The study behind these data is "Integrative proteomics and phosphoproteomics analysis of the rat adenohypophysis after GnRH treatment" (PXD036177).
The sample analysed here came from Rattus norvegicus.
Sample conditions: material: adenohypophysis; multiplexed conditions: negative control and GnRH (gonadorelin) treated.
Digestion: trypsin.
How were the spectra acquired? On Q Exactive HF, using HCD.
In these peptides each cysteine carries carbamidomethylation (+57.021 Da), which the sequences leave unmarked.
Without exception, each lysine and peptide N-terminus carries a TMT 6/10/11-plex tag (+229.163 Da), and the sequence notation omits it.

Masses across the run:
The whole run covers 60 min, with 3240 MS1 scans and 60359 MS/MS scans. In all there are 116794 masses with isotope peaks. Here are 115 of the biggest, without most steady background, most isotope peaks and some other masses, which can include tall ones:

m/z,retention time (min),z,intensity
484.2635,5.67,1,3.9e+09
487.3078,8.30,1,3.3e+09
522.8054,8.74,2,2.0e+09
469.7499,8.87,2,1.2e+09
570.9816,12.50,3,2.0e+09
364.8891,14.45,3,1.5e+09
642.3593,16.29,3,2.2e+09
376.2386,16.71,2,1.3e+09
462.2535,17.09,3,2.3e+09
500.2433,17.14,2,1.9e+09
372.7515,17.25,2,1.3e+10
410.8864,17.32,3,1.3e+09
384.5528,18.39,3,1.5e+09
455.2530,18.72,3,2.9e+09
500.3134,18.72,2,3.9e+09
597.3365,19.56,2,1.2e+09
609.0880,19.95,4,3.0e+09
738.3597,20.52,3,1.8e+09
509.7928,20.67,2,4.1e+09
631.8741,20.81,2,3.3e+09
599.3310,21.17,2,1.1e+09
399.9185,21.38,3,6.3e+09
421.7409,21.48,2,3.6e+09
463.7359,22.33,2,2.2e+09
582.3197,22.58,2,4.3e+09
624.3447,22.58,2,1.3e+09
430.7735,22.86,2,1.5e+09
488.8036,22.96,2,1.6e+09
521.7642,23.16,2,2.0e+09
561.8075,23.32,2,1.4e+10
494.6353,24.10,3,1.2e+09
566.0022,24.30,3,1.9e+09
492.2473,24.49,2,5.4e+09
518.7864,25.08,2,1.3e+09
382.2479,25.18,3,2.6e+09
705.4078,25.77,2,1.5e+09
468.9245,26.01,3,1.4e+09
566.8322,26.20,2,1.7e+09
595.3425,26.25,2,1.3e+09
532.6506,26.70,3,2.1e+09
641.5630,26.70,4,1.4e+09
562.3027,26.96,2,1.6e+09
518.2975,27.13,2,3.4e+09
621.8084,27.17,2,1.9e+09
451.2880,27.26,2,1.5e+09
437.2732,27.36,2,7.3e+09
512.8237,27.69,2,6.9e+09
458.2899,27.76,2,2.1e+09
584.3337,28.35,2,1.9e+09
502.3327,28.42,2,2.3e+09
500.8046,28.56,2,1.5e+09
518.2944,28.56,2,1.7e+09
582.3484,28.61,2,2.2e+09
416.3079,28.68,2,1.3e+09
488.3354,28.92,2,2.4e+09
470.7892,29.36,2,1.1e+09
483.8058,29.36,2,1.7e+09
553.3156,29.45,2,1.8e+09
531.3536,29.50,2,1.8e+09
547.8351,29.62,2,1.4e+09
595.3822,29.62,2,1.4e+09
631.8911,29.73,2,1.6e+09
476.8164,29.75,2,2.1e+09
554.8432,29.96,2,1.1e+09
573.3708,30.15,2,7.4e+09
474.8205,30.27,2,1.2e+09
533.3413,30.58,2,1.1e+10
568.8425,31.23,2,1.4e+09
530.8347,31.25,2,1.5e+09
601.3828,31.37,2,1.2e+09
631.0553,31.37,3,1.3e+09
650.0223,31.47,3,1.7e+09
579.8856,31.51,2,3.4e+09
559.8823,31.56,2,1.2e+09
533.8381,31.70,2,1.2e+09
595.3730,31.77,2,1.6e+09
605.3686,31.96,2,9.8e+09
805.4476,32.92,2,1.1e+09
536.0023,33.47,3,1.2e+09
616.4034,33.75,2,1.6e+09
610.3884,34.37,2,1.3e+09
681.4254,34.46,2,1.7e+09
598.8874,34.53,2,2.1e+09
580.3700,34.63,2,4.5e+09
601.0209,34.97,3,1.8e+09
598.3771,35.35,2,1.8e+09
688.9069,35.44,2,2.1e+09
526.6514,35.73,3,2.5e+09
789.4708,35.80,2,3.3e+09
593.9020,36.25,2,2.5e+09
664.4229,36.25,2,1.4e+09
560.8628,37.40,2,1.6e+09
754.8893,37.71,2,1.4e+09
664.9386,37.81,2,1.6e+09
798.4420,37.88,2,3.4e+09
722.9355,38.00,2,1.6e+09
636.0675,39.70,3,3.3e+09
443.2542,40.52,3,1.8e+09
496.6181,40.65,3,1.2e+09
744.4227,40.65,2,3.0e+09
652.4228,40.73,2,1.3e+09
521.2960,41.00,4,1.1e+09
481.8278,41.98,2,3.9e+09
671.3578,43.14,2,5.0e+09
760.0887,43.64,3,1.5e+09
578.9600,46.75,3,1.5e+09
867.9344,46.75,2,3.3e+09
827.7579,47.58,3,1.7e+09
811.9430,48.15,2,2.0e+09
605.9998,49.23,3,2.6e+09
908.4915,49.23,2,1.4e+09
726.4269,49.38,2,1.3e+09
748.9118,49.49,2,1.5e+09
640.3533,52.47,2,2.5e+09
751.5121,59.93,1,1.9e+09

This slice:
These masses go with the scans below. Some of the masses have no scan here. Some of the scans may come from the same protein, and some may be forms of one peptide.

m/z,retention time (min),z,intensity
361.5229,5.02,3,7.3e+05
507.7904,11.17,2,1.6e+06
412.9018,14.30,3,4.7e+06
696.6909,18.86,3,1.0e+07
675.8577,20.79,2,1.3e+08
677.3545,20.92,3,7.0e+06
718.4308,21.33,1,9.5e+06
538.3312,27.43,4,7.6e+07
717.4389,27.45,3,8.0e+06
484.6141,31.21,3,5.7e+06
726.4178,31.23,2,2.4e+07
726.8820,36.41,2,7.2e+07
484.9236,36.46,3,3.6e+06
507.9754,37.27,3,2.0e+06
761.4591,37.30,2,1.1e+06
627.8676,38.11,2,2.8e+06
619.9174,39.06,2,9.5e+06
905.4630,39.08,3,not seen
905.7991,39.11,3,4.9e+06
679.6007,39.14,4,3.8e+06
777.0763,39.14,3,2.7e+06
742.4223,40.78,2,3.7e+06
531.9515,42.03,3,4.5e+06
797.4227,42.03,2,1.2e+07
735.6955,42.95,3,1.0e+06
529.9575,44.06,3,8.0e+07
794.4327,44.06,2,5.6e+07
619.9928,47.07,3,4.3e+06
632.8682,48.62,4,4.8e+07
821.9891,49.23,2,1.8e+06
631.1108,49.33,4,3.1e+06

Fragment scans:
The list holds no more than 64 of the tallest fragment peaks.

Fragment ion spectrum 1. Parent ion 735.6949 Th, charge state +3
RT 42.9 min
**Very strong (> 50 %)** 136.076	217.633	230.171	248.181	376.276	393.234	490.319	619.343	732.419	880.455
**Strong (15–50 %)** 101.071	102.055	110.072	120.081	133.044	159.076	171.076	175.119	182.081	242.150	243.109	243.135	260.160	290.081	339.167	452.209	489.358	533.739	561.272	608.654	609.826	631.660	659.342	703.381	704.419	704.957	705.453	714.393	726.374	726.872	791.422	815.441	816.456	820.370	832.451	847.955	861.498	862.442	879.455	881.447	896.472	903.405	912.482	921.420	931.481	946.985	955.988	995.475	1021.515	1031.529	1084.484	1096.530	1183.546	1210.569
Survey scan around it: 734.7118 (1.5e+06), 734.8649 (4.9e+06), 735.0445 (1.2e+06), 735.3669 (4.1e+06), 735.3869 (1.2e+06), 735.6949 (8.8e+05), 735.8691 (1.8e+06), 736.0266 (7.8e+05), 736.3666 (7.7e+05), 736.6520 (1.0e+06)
Peak annotations:
376.276	y1+
490.319	y2+
861.498	y5+
1021.515	y6+
820.370	b5+
921.420	b6+
1084.484	b7+
1183.546	b8+
903.405	b6-H2O+
101.071	immonium Q
102.055	immonium E
133.044	immonium C(cam)
136.076	immonium Y
230.171	intact tag
Matches:
  MEDSQTYVCELENK picked at isotope +1 (confidence 99%)
From: T-cell surface glycoprotein CD4 (Cd4, P05540)

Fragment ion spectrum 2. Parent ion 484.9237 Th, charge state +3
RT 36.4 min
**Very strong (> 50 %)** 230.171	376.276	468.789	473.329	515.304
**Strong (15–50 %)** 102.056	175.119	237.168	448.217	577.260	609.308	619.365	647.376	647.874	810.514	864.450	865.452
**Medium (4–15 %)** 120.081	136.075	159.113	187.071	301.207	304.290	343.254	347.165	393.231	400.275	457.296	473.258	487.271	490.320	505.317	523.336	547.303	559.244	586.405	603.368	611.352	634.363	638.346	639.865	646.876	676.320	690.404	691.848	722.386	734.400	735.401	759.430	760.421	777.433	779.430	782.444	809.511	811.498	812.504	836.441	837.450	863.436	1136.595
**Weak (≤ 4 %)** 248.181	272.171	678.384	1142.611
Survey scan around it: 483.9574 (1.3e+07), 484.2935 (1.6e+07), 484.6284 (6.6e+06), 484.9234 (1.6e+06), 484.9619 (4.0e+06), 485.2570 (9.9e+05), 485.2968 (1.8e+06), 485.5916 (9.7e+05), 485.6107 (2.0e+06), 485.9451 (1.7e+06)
Peak annotations:
175.119	y1+
347.165	y3+
448.217	y4+
577.260	y5+
676.320	y6+
343.254	b1+
490.320	b2+
619.365	b3+
690.404	b4+
777.433	b5+
559.244	y5-H2O+
759.430	b5-H2O+
102.056	immonium E
120.081	immonium F
230.171	intact tag
Matches:
  LFEASVETGDR (confidence 99%)
From: Cytosol aminopeptidase (Lap3, Q68FS4)

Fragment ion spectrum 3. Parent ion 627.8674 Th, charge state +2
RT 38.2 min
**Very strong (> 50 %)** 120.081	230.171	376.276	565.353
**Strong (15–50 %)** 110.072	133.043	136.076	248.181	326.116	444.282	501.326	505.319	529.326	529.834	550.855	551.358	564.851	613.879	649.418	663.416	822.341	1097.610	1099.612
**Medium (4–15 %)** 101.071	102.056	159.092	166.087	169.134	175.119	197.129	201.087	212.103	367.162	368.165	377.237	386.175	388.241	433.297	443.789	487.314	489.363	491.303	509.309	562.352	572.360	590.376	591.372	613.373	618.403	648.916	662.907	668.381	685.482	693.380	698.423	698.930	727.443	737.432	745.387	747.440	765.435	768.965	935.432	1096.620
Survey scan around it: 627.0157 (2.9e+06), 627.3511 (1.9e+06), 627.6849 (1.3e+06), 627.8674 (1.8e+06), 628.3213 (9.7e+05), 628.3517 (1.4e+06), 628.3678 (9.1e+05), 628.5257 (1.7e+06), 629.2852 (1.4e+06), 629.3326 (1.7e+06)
Peak annotations:
376.276	y1+
562.352	y2+
388.241	b2+
693.380	b5+
120.081	immonium F
159.092	immonium W
230.171	intact tag
Matches:
  SASFAWK (confidence 85%)
From: T-cell surface glycoprotein CD4 (Cd4, P05540)

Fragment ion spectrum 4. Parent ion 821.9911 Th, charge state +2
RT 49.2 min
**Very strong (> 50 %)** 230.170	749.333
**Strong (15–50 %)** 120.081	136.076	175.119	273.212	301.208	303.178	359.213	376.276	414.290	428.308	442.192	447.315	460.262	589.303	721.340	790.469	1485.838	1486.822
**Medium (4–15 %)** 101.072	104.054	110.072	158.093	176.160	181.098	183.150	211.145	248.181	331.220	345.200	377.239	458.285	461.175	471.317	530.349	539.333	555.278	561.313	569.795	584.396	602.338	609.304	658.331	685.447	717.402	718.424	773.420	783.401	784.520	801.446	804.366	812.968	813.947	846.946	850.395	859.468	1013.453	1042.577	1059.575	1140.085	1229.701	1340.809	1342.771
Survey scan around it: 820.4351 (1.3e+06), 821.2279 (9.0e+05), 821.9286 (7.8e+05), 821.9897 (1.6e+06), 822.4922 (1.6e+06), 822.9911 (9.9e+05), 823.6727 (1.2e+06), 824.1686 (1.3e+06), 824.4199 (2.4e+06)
Peak annotations:
175.119	y1+
303.178	y3+
859.468	y8+
1059.575	y10+
1229.701	y12+
1342.771	y13+
301.208	b1+
414.290	b2+
471.317	b3+
584.396	b4+
685.447	b5+
784.520	b6+
1340.809	b11+
158.093	y1-NH3+
273.212	a1+
812.968	parent-H2O++
101.072	immonium Q
230.170	intact tag
Matches:
  ALGLTVSLIQDAGR (confidence 99%)
From: Peptidyl-tRNA hydrolase 2, mitochondrial (Ptrh2, F6S1A7)

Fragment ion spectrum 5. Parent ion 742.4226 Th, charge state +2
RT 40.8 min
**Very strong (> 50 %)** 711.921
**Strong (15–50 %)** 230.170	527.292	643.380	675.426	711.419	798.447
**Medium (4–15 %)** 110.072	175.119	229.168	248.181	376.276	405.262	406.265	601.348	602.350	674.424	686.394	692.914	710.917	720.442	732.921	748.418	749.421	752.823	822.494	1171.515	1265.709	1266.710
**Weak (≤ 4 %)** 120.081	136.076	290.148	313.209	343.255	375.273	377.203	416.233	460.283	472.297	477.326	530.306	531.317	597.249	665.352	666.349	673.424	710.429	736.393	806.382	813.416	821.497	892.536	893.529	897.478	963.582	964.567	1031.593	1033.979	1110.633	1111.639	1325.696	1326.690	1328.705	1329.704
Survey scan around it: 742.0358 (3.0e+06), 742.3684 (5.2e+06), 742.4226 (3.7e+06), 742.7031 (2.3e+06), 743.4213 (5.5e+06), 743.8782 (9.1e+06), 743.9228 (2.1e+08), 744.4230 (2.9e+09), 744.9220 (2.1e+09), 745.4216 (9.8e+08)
Peak annotations:
175.119	y1+
798.447	y7+
343.255	b1+
472.297	b2+
686.394	b4+
230.170	intact tag
Matches:
  LEVDPNIQ[Deamidated]AVR (confidence 35%)
  LEVDPN[Deamidated]IQAVR (confidence 10%)
Same sequence; the site is what is uncertain.
From: Keratin, type II cytoskeletal 8 (Krt8, Q10758) (or a close relative), if the peptide is right

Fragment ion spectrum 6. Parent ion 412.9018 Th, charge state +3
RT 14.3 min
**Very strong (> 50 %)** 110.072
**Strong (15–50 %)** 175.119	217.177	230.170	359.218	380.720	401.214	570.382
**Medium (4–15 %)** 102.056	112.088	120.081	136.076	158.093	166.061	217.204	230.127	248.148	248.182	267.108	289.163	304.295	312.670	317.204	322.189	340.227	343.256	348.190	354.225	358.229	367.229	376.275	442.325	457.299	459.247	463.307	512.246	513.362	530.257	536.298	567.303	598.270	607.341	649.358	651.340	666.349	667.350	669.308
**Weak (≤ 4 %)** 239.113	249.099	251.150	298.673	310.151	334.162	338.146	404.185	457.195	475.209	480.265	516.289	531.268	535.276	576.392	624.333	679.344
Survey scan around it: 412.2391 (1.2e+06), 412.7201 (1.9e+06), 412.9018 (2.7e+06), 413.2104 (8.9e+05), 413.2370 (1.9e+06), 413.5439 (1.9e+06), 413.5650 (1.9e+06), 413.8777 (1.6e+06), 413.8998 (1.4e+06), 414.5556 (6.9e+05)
Peak annotations:
175.119	y1+
401.214	y3+
530.257	y4+
334.162	y5++
343.256	b1+
442.325	b2+
513.362	b3+
570.382	b4+
354.225	b5++
158.093	y1-NH3+
512.246	y4-H2O+
239.113	internal-HE-CO
249.099	internal-HE-H2O
267.108	internal-HE
102.056	immonium E
110.072	immonium H
112.088	immonium R-NH3
230.170	intact tag
Matches:
  IVAGHEPER (confidence 99%)
From: TRAF3-interacting protein 1 (Traf3ip1, Q5XIN3)

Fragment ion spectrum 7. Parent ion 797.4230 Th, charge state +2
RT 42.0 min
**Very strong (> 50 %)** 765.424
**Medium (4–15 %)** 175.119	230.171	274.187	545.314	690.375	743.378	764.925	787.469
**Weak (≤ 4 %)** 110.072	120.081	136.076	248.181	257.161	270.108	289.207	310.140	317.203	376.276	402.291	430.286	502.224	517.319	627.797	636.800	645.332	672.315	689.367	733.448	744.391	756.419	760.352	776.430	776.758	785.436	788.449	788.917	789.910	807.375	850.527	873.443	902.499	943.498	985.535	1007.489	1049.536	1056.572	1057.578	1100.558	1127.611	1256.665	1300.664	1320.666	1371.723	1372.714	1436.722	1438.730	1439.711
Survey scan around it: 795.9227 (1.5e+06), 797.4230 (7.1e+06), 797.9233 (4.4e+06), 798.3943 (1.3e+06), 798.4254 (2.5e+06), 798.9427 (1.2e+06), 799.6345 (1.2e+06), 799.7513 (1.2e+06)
Peak annotations:
175.119	y1+
274.187	y2+
787.469	y7+
902.499	y8+
1049.536	y9+
317.203	b1+
430.286	b2+
545.314	b3+
807.375	b5+
1007.489	b7+
1320.666	b10+
257.161	y2-NH3+
985.535	y9-CH4SO+
1100.558	y10-CH4SO+
743.378	b5-CH4SO+
943.498	b7-CH4SO+
1056.572	b8-CH4SO+
1127.611	b9-CH4SO+
1256.665	b10-CH4SO+
289.207	a1+
402.291	a2+
517.319	a3+
765.424	parent-CH4SO++
788.917	parent-NH3++
230.171	intact tag
1057.578	b8-CH4SO+ M+1
Matches:
  SLDM[Oxidation]DSIIAEVR (confidence 99%)
From: Keratin, type II cytoskeletal 8 (Krt8, Q10758) (or a close relative)

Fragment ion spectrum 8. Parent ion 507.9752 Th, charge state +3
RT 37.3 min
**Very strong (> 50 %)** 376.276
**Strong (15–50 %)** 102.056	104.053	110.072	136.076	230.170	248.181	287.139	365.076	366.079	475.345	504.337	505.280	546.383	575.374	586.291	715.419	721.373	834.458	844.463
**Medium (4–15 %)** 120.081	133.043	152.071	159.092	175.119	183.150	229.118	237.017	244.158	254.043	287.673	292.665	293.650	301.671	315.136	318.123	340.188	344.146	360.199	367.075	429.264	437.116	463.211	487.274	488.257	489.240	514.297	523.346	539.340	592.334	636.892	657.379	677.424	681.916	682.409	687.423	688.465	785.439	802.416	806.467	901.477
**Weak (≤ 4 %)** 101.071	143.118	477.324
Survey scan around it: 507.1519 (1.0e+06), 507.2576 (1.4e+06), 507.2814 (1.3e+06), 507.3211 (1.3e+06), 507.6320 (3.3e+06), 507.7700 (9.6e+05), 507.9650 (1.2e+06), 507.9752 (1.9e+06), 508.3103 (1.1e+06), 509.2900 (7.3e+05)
Peak annotations:
376.276	y1+
504.337	y2+
575.374	y3+
688.465	y4+
429.264	b2+
592.334	b3+
721.373	b4+
834.458	b5+
244.158	y2-NH3++
101.071	immonium Q
102.056	immonium E
136.076	immonium Y
230.170	intact tag
Matches:
  AQYELIAQK (confidence 99%)
From: a variant or close relative of Keratin, type II cytoskeletal 8 (Krt8, Q10758)
Probable co-eluting peptide: SSTPIEMAVK, charge 3, m/z 507.63; its peaks: y2+ 475.345, b3+ 505.280, y3+ 546.383, y4+ 677.424, b5+ 715.419, y5+ 806.467, b6+ 844.463

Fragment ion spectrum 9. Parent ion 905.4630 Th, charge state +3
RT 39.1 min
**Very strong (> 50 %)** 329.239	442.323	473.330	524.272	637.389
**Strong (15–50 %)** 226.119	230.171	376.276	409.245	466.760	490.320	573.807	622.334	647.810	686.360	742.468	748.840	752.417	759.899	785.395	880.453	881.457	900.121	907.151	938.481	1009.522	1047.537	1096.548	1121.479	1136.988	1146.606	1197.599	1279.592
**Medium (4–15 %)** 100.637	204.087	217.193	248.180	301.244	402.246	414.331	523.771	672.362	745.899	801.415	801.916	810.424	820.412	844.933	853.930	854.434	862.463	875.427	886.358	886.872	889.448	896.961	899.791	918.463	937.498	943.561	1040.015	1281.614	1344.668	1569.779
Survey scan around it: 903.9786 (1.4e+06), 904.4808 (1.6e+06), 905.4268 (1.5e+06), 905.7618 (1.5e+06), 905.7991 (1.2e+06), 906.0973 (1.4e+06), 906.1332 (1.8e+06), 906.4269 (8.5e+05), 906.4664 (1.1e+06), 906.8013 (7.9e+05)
Peak annotations:
376.276	y1+
490.320	y2+
637.389	y3+
937.498	y6+
409.245	b3++
466.760	b4++
1047.537	b5+
524.272	b5++
1146.606	b6+
573.807	b6++
622.334	b7++
686.360	b8++
759.899	b9++
810.424	b10++
853.930	b11++
889.448	b12++
862.463	y5-H2O+
801.415	b10-H2O++
844.933	b11-H2O++
880.453	b12-H2O++
899.791	parent-NH3+++
226.119	internal-PQ
230.171	intact tag
801.916	b10-H2O++ M+1
854.434	b11++ M+1
900.121	parent-NH3+++ M+1
Matches:
  DKDDDVPQFTSAGENFNK (confidence 90%)
From: Cytosol aminopeptidase (Lap3, Q68FS4)

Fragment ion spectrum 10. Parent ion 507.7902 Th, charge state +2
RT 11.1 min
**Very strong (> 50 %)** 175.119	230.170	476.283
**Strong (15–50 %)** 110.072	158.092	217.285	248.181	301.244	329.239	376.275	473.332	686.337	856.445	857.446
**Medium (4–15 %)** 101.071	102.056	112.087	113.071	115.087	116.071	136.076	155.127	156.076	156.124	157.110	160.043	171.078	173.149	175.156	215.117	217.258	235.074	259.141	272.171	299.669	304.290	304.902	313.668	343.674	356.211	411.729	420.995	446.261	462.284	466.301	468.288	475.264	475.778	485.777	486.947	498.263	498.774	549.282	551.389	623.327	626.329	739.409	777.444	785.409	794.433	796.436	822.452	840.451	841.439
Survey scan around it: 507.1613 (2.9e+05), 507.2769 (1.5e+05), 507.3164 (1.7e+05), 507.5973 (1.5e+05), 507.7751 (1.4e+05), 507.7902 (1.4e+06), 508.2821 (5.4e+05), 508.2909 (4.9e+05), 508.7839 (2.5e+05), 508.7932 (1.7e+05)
Peak annotations: no assignments
Matches: no peptide assigned

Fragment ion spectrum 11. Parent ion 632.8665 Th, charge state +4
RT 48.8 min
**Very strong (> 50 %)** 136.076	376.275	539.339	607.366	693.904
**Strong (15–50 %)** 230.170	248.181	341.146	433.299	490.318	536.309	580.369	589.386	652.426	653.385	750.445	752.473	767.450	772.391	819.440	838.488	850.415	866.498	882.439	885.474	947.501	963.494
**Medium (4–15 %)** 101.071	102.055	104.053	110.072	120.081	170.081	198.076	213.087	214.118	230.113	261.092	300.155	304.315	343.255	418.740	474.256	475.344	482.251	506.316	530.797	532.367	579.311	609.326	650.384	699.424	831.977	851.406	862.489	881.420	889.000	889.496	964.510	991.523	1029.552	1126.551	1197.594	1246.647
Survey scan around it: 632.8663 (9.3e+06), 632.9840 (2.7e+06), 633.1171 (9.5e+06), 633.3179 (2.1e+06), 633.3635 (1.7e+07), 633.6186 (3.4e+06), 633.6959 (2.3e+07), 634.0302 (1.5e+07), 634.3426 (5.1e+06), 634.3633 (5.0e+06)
Peak annotations: no assignments
Matches: not identified
Several fragments fit a peptide of similar m/z: YITPDQLADLYK, charge 3, m/z 633.36; its peaks: y1+ 376.275, b2+ 506.316, y2+ 539.339, b3+ 607.366, y3+ 652.426, y4+ 767.450, b5+ 819.440, y5+ 838.488, b6+ 947.501, b9+ 1246.647

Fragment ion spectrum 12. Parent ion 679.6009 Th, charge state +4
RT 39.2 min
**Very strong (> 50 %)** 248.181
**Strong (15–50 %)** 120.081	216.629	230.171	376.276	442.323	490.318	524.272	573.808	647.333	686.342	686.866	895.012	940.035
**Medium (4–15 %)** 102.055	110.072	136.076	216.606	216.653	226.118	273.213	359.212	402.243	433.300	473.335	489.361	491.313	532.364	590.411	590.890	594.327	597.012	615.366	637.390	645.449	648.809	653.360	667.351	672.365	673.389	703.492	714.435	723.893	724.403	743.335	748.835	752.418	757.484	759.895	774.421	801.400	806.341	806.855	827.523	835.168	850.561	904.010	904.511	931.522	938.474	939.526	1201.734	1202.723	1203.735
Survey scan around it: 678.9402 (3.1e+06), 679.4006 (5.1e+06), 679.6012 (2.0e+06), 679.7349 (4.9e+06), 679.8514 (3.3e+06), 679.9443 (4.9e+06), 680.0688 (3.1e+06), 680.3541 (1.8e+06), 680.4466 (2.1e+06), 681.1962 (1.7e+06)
Compared with scan 9, the neutral mass is about 1.01 Da heavier. The peaks in common include that scan's b5++, b6++, b9++, y1+, y2+ and y3+.
Peak annotations:
376.276	y1+
490.318	y2+
637.390	y3+
752.418	y4+
938.474	y6+
524.272	b5++
573.808	b6++
759.895	b9++
102.055	immonium E
120.081	immonium F
230.171	intact tag
Matches:
  DKDDDVPQFTSAGEN[Deamidated]FNK (confidence 90%)
From: Cytosol aminopeptidase (Lap3, Q68FS4)

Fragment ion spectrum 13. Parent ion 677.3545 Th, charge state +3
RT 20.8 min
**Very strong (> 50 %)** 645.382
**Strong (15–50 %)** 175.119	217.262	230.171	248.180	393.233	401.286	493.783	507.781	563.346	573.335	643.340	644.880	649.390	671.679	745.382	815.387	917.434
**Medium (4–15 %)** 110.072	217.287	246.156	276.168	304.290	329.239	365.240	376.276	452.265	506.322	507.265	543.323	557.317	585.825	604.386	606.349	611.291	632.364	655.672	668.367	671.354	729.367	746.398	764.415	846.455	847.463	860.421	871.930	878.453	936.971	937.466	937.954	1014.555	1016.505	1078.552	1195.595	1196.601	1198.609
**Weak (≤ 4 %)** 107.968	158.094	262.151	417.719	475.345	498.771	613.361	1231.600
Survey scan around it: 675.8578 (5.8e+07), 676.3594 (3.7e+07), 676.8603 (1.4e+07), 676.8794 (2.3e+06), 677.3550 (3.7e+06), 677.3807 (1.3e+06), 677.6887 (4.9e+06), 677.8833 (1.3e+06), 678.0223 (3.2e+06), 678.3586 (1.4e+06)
Peak annotations:
175.119	y1+
401.286	y3+
573.335	y5+
745.382	y7+
860.421	y8+
917.434	y9+
1016.505	y10+
1231.600	y12+
1014.555	b7+
507.781	b7++
557.317	b8++
585.825	b9++
643.340	b10++
729.367	b12++
815.387	b14++
871.930	b15++
158.094	y1-NH3+
498.771	b7-H2O++
671.354	parent-H2O+++
671.679	parent-NH3+++
230.171	intact tag
Matches:
  RPSTQSQVGDGDGDLIR (confidence 98%)
From: RAB36, member RAS oncogene family (Rab36, A0ABK0L3X9)

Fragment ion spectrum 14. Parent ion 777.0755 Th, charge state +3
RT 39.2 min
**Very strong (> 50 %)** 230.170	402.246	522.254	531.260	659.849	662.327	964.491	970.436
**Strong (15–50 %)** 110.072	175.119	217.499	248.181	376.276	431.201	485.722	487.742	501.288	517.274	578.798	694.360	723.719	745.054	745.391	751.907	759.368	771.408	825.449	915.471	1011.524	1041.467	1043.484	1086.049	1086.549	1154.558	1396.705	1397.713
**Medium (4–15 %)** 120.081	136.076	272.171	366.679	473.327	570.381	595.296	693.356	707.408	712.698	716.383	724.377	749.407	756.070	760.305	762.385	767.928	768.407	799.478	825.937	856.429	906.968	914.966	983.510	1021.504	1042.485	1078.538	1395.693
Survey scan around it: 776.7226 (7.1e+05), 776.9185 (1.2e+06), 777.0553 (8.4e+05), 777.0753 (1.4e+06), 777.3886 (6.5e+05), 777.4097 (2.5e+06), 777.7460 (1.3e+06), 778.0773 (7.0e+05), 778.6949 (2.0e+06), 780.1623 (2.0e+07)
Peak annotations: no assignments
Matches: no confident match

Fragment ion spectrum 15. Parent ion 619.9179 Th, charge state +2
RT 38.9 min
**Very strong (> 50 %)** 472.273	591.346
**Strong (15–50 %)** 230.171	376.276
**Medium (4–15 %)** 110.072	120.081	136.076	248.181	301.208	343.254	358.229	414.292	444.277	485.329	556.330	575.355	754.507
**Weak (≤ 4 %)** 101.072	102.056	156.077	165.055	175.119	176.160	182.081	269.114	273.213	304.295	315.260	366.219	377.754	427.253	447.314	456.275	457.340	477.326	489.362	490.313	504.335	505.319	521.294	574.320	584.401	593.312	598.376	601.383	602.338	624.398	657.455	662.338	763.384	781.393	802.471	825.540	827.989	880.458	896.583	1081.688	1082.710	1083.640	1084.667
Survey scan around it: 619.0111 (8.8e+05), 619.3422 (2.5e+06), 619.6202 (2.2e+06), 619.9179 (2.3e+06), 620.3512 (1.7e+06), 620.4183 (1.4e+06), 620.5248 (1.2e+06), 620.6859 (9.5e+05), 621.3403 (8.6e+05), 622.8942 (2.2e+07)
Peak annotations:
376.276	y1+
489.362	y2+
657.455	y4+
754.507	y5+
377.754	y5++
825.540	y6+
896.583	y7+
343.254	b1+
414.292	b2+
485.329	b3+
315.260	a1+
457.340	a3+
230.171	intact tag
Matches:
  LAAPPALK (confidence 99%)
From: DNA polymerase delta subunit 3 (Pold3, A0A8I6G366)

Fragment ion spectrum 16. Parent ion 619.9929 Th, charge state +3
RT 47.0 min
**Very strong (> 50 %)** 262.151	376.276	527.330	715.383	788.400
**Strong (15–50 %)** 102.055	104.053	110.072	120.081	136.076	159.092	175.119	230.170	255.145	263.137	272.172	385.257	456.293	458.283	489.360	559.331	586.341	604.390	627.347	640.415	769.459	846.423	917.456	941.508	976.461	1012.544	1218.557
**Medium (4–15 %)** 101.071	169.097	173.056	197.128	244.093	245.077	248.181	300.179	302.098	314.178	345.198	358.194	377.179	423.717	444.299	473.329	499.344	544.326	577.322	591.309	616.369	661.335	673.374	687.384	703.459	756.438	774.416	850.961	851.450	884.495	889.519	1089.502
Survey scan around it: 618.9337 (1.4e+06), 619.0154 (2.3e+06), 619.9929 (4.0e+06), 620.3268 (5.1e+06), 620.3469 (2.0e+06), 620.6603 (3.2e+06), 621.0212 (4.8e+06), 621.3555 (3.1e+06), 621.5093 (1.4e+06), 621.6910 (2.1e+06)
Peak annotations:
175.119	y1+
272.172	y2+
385.257	y3+
456.293	y4+
527.330	y5+
640.415	y6+
769.459	y7+
941.508	y9+
1012.544	y10+
345.198	b1+
458.283	b2+
586.341	b3+
715.383	b4+
846.423	b5+
917.456	b6+
1089.502	b8+
1218.557	b9+
255.145	y2-NH3+
687.384	a4+
173.056	internal-GD
244.093	internal-AGD
245.077	internal-DE
302.098	internal-GDE
101.071	immonium Q
102.055	immonium E
104.053	immonium M
230.170	intact tag
Matches:
  DLQEMAGDEIAALPR (confidence 99%)
From: 28S ribosomal protein S14, mitochondrial (Mrps14, A0A8I6AAC9)

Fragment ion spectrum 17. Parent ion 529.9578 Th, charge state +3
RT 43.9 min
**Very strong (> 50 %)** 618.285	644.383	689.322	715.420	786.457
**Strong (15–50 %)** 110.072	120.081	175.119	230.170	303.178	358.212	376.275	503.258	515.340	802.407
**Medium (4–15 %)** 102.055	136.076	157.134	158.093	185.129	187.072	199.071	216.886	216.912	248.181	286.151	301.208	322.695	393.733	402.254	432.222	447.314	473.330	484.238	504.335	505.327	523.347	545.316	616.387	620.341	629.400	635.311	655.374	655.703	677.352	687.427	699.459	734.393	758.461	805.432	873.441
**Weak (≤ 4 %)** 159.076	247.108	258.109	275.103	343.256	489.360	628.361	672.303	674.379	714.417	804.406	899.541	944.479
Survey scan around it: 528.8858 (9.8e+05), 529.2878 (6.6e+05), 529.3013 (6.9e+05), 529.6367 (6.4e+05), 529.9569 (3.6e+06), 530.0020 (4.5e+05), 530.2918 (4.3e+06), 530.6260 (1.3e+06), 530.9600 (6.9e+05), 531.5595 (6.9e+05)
Peak annotations:
175.119	y1+
303.178	y2+
432.222	y3+
503.258	y4+
618.285	y5+
689.322	y6+
802.407	y7+
873.441	y8+
944.479	y9+
301.208	b1+
402.254	b2+
515.340	b3+
644.383	b4+
715.420	b5+
786.457	b6+
899.541	b7+
158.093	y1-NH3+
286.151	y2-NH3+
616.387	a4+
687.427	a5+
758.461	a6+
157.134	internal-AI-CO
159.076	internal-AD-CO
185.129	internal-AI
187.072	internal-AD
258.109	internal-EQ
102.055	immonium E
230.170	intact tag
Matches:
  ATLEAAIADAEQR (confidence 99%)
From: Keratin, type II cytoskeletal 8 (Krt8, Q10758) (or a close relative)

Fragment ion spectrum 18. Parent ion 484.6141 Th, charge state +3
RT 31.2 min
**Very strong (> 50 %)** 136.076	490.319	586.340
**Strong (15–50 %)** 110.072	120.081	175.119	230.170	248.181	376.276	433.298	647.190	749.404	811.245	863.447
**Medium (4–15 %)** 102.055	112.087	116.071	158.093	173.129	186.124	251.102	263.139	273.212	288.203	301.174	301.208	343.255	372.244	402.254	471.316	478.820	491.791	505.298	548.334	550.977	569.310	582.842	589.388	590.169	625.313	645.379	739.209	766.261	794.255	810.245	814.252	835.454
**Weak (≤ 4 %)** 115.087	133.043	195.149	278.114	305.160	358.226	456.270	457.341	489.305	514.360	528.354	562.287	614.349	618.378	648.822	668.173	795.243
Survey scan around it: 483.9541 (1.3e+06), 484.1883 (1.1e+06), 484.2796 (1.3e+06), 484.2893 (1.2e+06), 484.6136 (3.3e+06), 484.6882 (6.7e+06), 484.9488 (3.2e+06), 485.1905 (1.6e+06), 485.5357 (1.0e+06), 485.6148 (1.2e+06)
Peak annotations:
376.276	y1+
433.298	y2+
490.319	y3+
589.388	y4+
343.255	b1+
471.316	b2+
586.340	b3+
749.404	b4+
863.447	b5+
569.310	b3-NH3+
835.454	a5+
278.114	internal-YN
136.076	immonium Y
230.170	intact tag
Matches:
  LQDYNVGGK (confidence 99%)
From: Large proline-rich protein BAG6 (Bag6, Q6MG49)

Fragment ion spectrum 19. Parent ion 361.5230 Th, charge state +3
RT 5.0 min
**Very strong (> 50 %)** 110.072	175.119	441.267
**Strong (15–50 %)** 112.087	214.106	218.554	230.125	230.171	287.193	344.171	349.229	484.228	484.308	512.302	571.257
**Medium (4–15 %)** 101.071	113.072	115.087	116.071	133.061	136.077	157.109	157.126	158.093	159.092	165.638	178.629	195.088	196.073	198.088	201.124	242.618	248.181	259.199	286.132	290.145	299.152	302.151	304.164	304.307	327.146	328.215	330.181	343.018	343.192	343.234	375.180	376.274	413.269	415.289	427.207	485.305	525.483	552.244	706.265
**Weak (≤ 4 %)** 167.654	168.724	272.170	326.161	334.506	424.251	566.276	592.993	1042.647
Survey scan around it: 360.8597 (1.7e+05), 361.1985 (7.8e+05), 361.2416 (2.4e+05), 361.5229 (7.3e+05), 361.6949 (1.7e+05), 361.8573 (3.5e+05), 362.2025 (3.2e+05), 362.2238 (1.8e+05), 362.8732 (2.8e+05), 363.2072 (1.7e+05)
Peak annotations:
175.119	y1+
290.145	y2+
427.207	y3+
214.106	y3++
484.228	y4+
242.618	y4++
571.257	y5+
286.132	y5++
287.193	b1+
441.267	b3+
512.302	b4+
157.109	y1-H2O+
158.093	y1-NH3+
259.199	a1+
413.269	a3+
484.308	a4+
195.088	internal-GH
110.072	immonium H
112.087	immonium R-NH3
230.171	intact tag
Matches:
  GPGASGHDR (confidence 99%)
From: Large proline-rich protein BAG6 (Bag6, Q6MG49)

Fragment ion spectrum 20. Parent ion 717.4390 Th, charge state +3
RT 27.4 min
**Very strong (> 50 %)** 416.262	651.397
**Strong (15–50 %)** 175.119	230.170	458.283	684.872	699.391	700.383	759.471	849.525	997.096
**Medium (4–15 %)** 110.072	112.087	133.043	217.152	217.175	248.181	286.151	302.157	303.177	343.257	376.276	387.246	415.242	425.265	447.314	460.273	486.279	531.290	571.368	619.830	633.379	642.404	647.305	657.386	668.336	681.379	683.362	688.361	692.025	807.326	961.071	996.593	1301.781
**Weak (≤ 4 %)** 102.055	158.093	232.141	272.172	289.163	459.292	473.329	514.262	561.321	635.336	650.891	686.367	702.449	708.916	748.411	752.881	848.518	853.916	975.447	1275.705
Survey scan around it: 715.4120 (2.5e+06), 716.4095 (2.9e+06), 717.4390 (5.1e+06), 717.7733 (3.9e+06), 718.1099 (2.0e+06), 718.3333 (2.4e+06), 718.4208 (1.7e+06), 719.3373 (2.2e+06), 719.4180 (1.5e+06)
Peak annotations:
376.276	y1+
447.314	y2+
633.379	y4+
748.411	y5+
1301.781	y8+
651.397	y8++
708.916	y9++
849.525	b3+
425.265	b3++
759.471	b7++
416.262	b3-H2O++
102.055	immonium E
230.170	intact tag
Matches:
  FKDPVKDGEAK (confidence 99%)
From: V-type proton ATPase catalytic subunit A (Atp6v1a, A0A1W2Q641)

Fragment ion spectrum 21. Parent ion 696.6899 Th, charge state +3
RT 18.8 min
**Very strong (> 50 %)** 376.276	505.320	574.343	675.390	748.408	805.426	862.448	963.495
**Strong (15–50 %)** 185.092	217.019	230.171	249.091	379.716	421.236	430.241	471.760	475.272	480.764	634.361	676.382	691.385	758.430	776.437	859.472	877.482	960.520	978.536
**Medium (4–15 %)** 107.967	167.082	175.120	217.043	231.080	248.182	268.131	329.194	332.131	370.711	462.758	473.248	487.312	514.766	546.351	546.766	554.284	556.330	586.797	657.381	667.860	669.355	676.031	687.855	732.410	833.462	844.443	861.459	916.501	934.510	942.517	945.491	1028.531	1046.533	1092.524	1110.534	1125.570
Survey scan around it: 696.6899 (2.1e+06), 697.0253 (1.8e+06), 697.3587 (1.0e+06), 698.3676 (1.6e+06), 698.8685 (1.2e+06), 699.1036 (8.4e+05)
Peak annotations:
376.276	y1+
505.320	y2+
634.361	y3+
691.385	y4+
748.408	y5+
805.426	y6+
862.448	y7+
963.495	y8+
1110.534	y9+
475.272	b3+
574.343	b4+
675.390	b5+
776.437	b6+
877.482	b7+
978.536	b8+
1125.570	b9+
487.312	y2-H2O+
844.443	y7-H2O+
945.491	y8-H2O+
473.248	y8-H2O++
1046.533	y9-CH4SO+
1092.524	y9-H2O+
546.766	y9-H2O++
556.330	b4-H2O+
657.381	b5-H2O+
758.430	b6-H2O+
859.472	b7-H2O+
960.520	b8-H2O+
231.080	internal-TM[Oxidation]-H2O
249.091	internal-TM[Oxidation]
230.171	intact tag
Matches:
  SASVTTTTM[Oxidation]TGGGGEEK (confidence 99%)
From: Aminoacyl tRNA synthetase complex-interacting multifunctional protein 1 (Aimp1, Q4G079)

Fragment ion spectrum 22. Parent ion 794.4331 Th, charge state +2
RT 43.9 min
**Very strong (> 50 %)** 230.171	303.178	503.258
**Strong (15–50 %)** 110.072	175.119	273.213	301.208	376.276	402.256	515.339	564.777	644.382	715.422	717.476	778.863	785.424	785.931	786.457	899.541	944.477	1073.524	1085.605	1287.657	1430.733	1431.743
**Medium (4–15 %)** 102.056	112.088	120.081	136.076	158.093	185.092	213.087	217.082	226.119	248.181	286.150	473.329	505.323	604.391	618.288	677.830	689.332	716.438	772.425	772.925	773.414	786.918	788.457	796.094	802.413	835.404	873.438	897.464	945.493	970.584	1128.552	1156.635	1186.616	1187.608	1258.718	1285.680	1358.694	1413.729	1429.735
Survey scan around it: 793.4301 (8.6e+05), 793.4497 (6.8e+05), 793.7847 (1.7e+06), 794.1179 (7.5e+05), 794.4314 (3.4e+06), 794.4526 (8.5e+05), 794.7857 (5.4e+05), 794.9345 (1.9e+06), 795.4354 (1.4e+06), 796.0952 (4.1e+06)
The same neutral mass as scan 17, in a different charge state and at about the same time. The peaks in common include that scan's b7+, y1+, y2+, y4+, y5+, y7+, y8+ and y9+.
Peak annotations:
175.119	y1+
303.178	y2+
503.258	y4+
618.288	y5+
802.413	y7+
873.438	y8+
944.477	y9+
1073.524	y10+
1186.616	y11+
1287.657	y12+
301.208	b1+
402.256	b2+
515.339	b3+
644.382	b4+
715.422	b5+
786.457	b6+
899.541	b7+
970.584	b8+
1085.605	b9+
1156.635	b10+
1285.680	b11+
1413.729	b12+
158.093	y1-NH3+
286.150	y2-NH3+
273.213	a1+
785.424	parent-H2O++
102.056	immonium E
112.088	immonium R-NH3
230.171	intact tag
785.931	parent-H2O++ M+1
Matches:
  ATLEAAIADAEQR (confidence 99%)
From: Keratin, type II cytoskeletal 8 (Krt8, Q10758) (or a close relative)

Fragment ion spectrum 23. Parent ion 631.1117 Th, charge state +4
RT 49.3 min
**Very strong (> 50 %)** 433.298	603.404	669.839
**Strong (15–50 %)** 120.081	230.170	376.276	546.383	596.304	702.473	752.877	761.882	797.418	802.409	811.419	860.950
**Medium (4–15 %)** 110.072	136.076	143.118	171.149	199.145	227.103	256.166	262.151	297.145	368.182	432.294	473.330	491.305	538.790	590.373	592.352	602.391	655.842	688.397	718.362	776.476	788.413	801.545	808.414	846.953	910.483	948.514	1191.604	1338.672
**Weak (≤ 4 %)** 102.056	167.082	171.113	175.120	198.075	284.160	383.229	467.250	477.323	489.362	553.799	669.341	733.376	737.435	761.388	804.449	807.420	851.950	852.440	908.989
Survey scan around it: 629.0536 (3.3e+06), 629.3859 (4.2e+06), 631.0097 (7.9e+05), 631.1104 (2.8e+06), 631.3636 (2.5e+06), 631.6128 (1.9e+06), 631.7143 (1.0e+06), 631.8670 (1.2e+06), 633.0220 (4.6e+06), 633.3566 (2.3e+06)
Peak annotations:
376.276	y1+
433.298	y2+
546.383	y3+
603.404	y4+
702.473	y5+
801.545	y6+
948.514	b6+
538.790	b7++
1191.604	b8+
596.304	b8++
1338.672	b9+
669.839	b9++
718.362	b10++
761.882	b11++
811.419	b12++
860.950	b13++
910.483	b14++
752.877	b11-H2O++
802.409	b12-H2O++
851.950	b13-H2O++
852.440	b13-NH3++
143.118	internal-GL-CO
171.113	internal-GL
171.149	internal-VV-CO
199.145	internal-VV
256.166	internal-VVG
284.160	internal-PSV
383.229	internal-PSVV
110.072	immonium H
120.081	immonium F
136.076	immonium Y
230.170	intact tag
Matches:
  TFYGLHQDFPSVVVVGLGK (confidence 99%)
From: Cytosol aminopeptidase (Lap3, Q68FS4)

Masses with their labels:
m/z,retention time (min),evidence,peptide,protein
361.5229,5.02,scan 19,GPGASGHDR,Bag6
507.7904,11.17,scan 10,unknown,-
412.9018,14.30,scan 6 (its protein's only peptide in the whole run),IVAGHEPER,Traf3ip1 (rests on one peptide)
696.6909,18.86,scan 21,SASVTTTTM[Oxidation]TGGGGEEK,Aimp1
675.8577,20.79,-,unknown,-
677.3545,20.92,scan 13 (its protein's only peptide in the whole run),RPSTQSQVGDGDGDLIR,Rab36 (rests on one peptide)
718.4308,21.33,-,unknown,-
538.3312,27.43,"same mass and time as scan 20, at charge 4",FKDPVKDGEAK,Atp6v1a
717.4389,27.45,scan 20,FKDPVKDGEAK,Atp6v1a
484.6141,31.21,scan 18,LQDYNVGGK,Bag6
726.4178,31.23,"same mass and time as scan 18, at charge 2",LQDYNVGGK,Bag6
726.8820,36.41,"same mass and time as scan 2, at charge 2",LFEASVETGDR,Lap3
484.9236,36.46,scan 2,LFEASVETGDR,Lap3
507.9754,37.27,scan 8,AQYELIAQK,a variant or close relative of Krt8
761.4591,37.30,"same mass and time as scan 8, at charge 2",AQYELIAQK,a variant or close relative of Krt8
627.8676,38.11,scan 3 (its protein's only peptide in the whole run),SASFAWK,Cd4 (rests on one peptide)
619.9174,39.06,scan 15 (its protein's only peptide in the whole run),LAAPPALK,Pold3 (rests on one peptide)
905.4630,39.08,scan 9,DKDDDVPQFTSAGENFNK,Lap3
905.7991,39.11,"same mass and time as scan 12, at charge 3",DKDDDVPQFTSAGEN[Deamidated]FNK,Lap3
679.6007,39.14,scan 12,DKDDDVPQFTSAGEN[Deamidated]FNK,Lap3
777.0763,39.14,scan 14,unknown,-
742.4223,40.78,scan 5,LEVDPNIQ[Deamidated]AVR (only a guess),"Krt8 (or a close relative), if the peptide is right"
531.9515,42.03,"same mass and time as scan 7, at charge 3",SLDM[Oxidation]DSIIAEVR,Krt8 (or a close relative)
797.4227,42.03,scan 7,SLDM[Oxidation]DSIIAEVR,Krt8 (or a close relative)
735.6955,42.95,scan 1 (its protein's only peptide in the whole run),MEDSQTYVCELENK picked at isotope +1,Cd4 (rests on one peptide)
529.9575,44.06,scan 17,ATLEAAIADAEQR,Krt8 (or a close relative)
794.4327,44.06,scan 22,ATLEAAIADAEQR,Krt8 (or a close relative)
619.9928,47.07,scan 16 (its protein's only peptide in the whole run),DLQEMAGDEIAALPR,Mrps14 (rests on one peptide)
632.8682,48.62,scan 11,unknown,-
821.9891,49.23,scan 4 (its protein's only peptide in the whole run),ALGLTVSLIQDAGR,Ptrh2 (rests on one peptide)
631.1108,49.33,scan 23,TFYGLHQDFPSVVVVGLGK,Lap3

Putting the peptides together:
- Scans 1 and 3: 2 peptides of T-cell surface glycoprotein CD4 (Cd4, P05540). These scans cover residues 50-56 and 103-116 of its 457 residues.
- Scans 2, 9, 12 and 23: 3 peptides of Cytosol aminopeptidase (Lap3, Q68FS4). These scans cover residues 44-61, 85-103 and 418-428 of its 519 residues.
- Scans 7, 8, 17 and 22: 3 peptides of Keratin, type II cytoskeletal 8 (Krt8, Q10758) or of its close relatives. Scan 5 may belong here too.
- Scans 18 and 19: 2 peptides of Large proline-rich protein BAG6 (Bag6, Q6MG49). These scans cover residues 72-80 and 119-127 of its 1146 residues.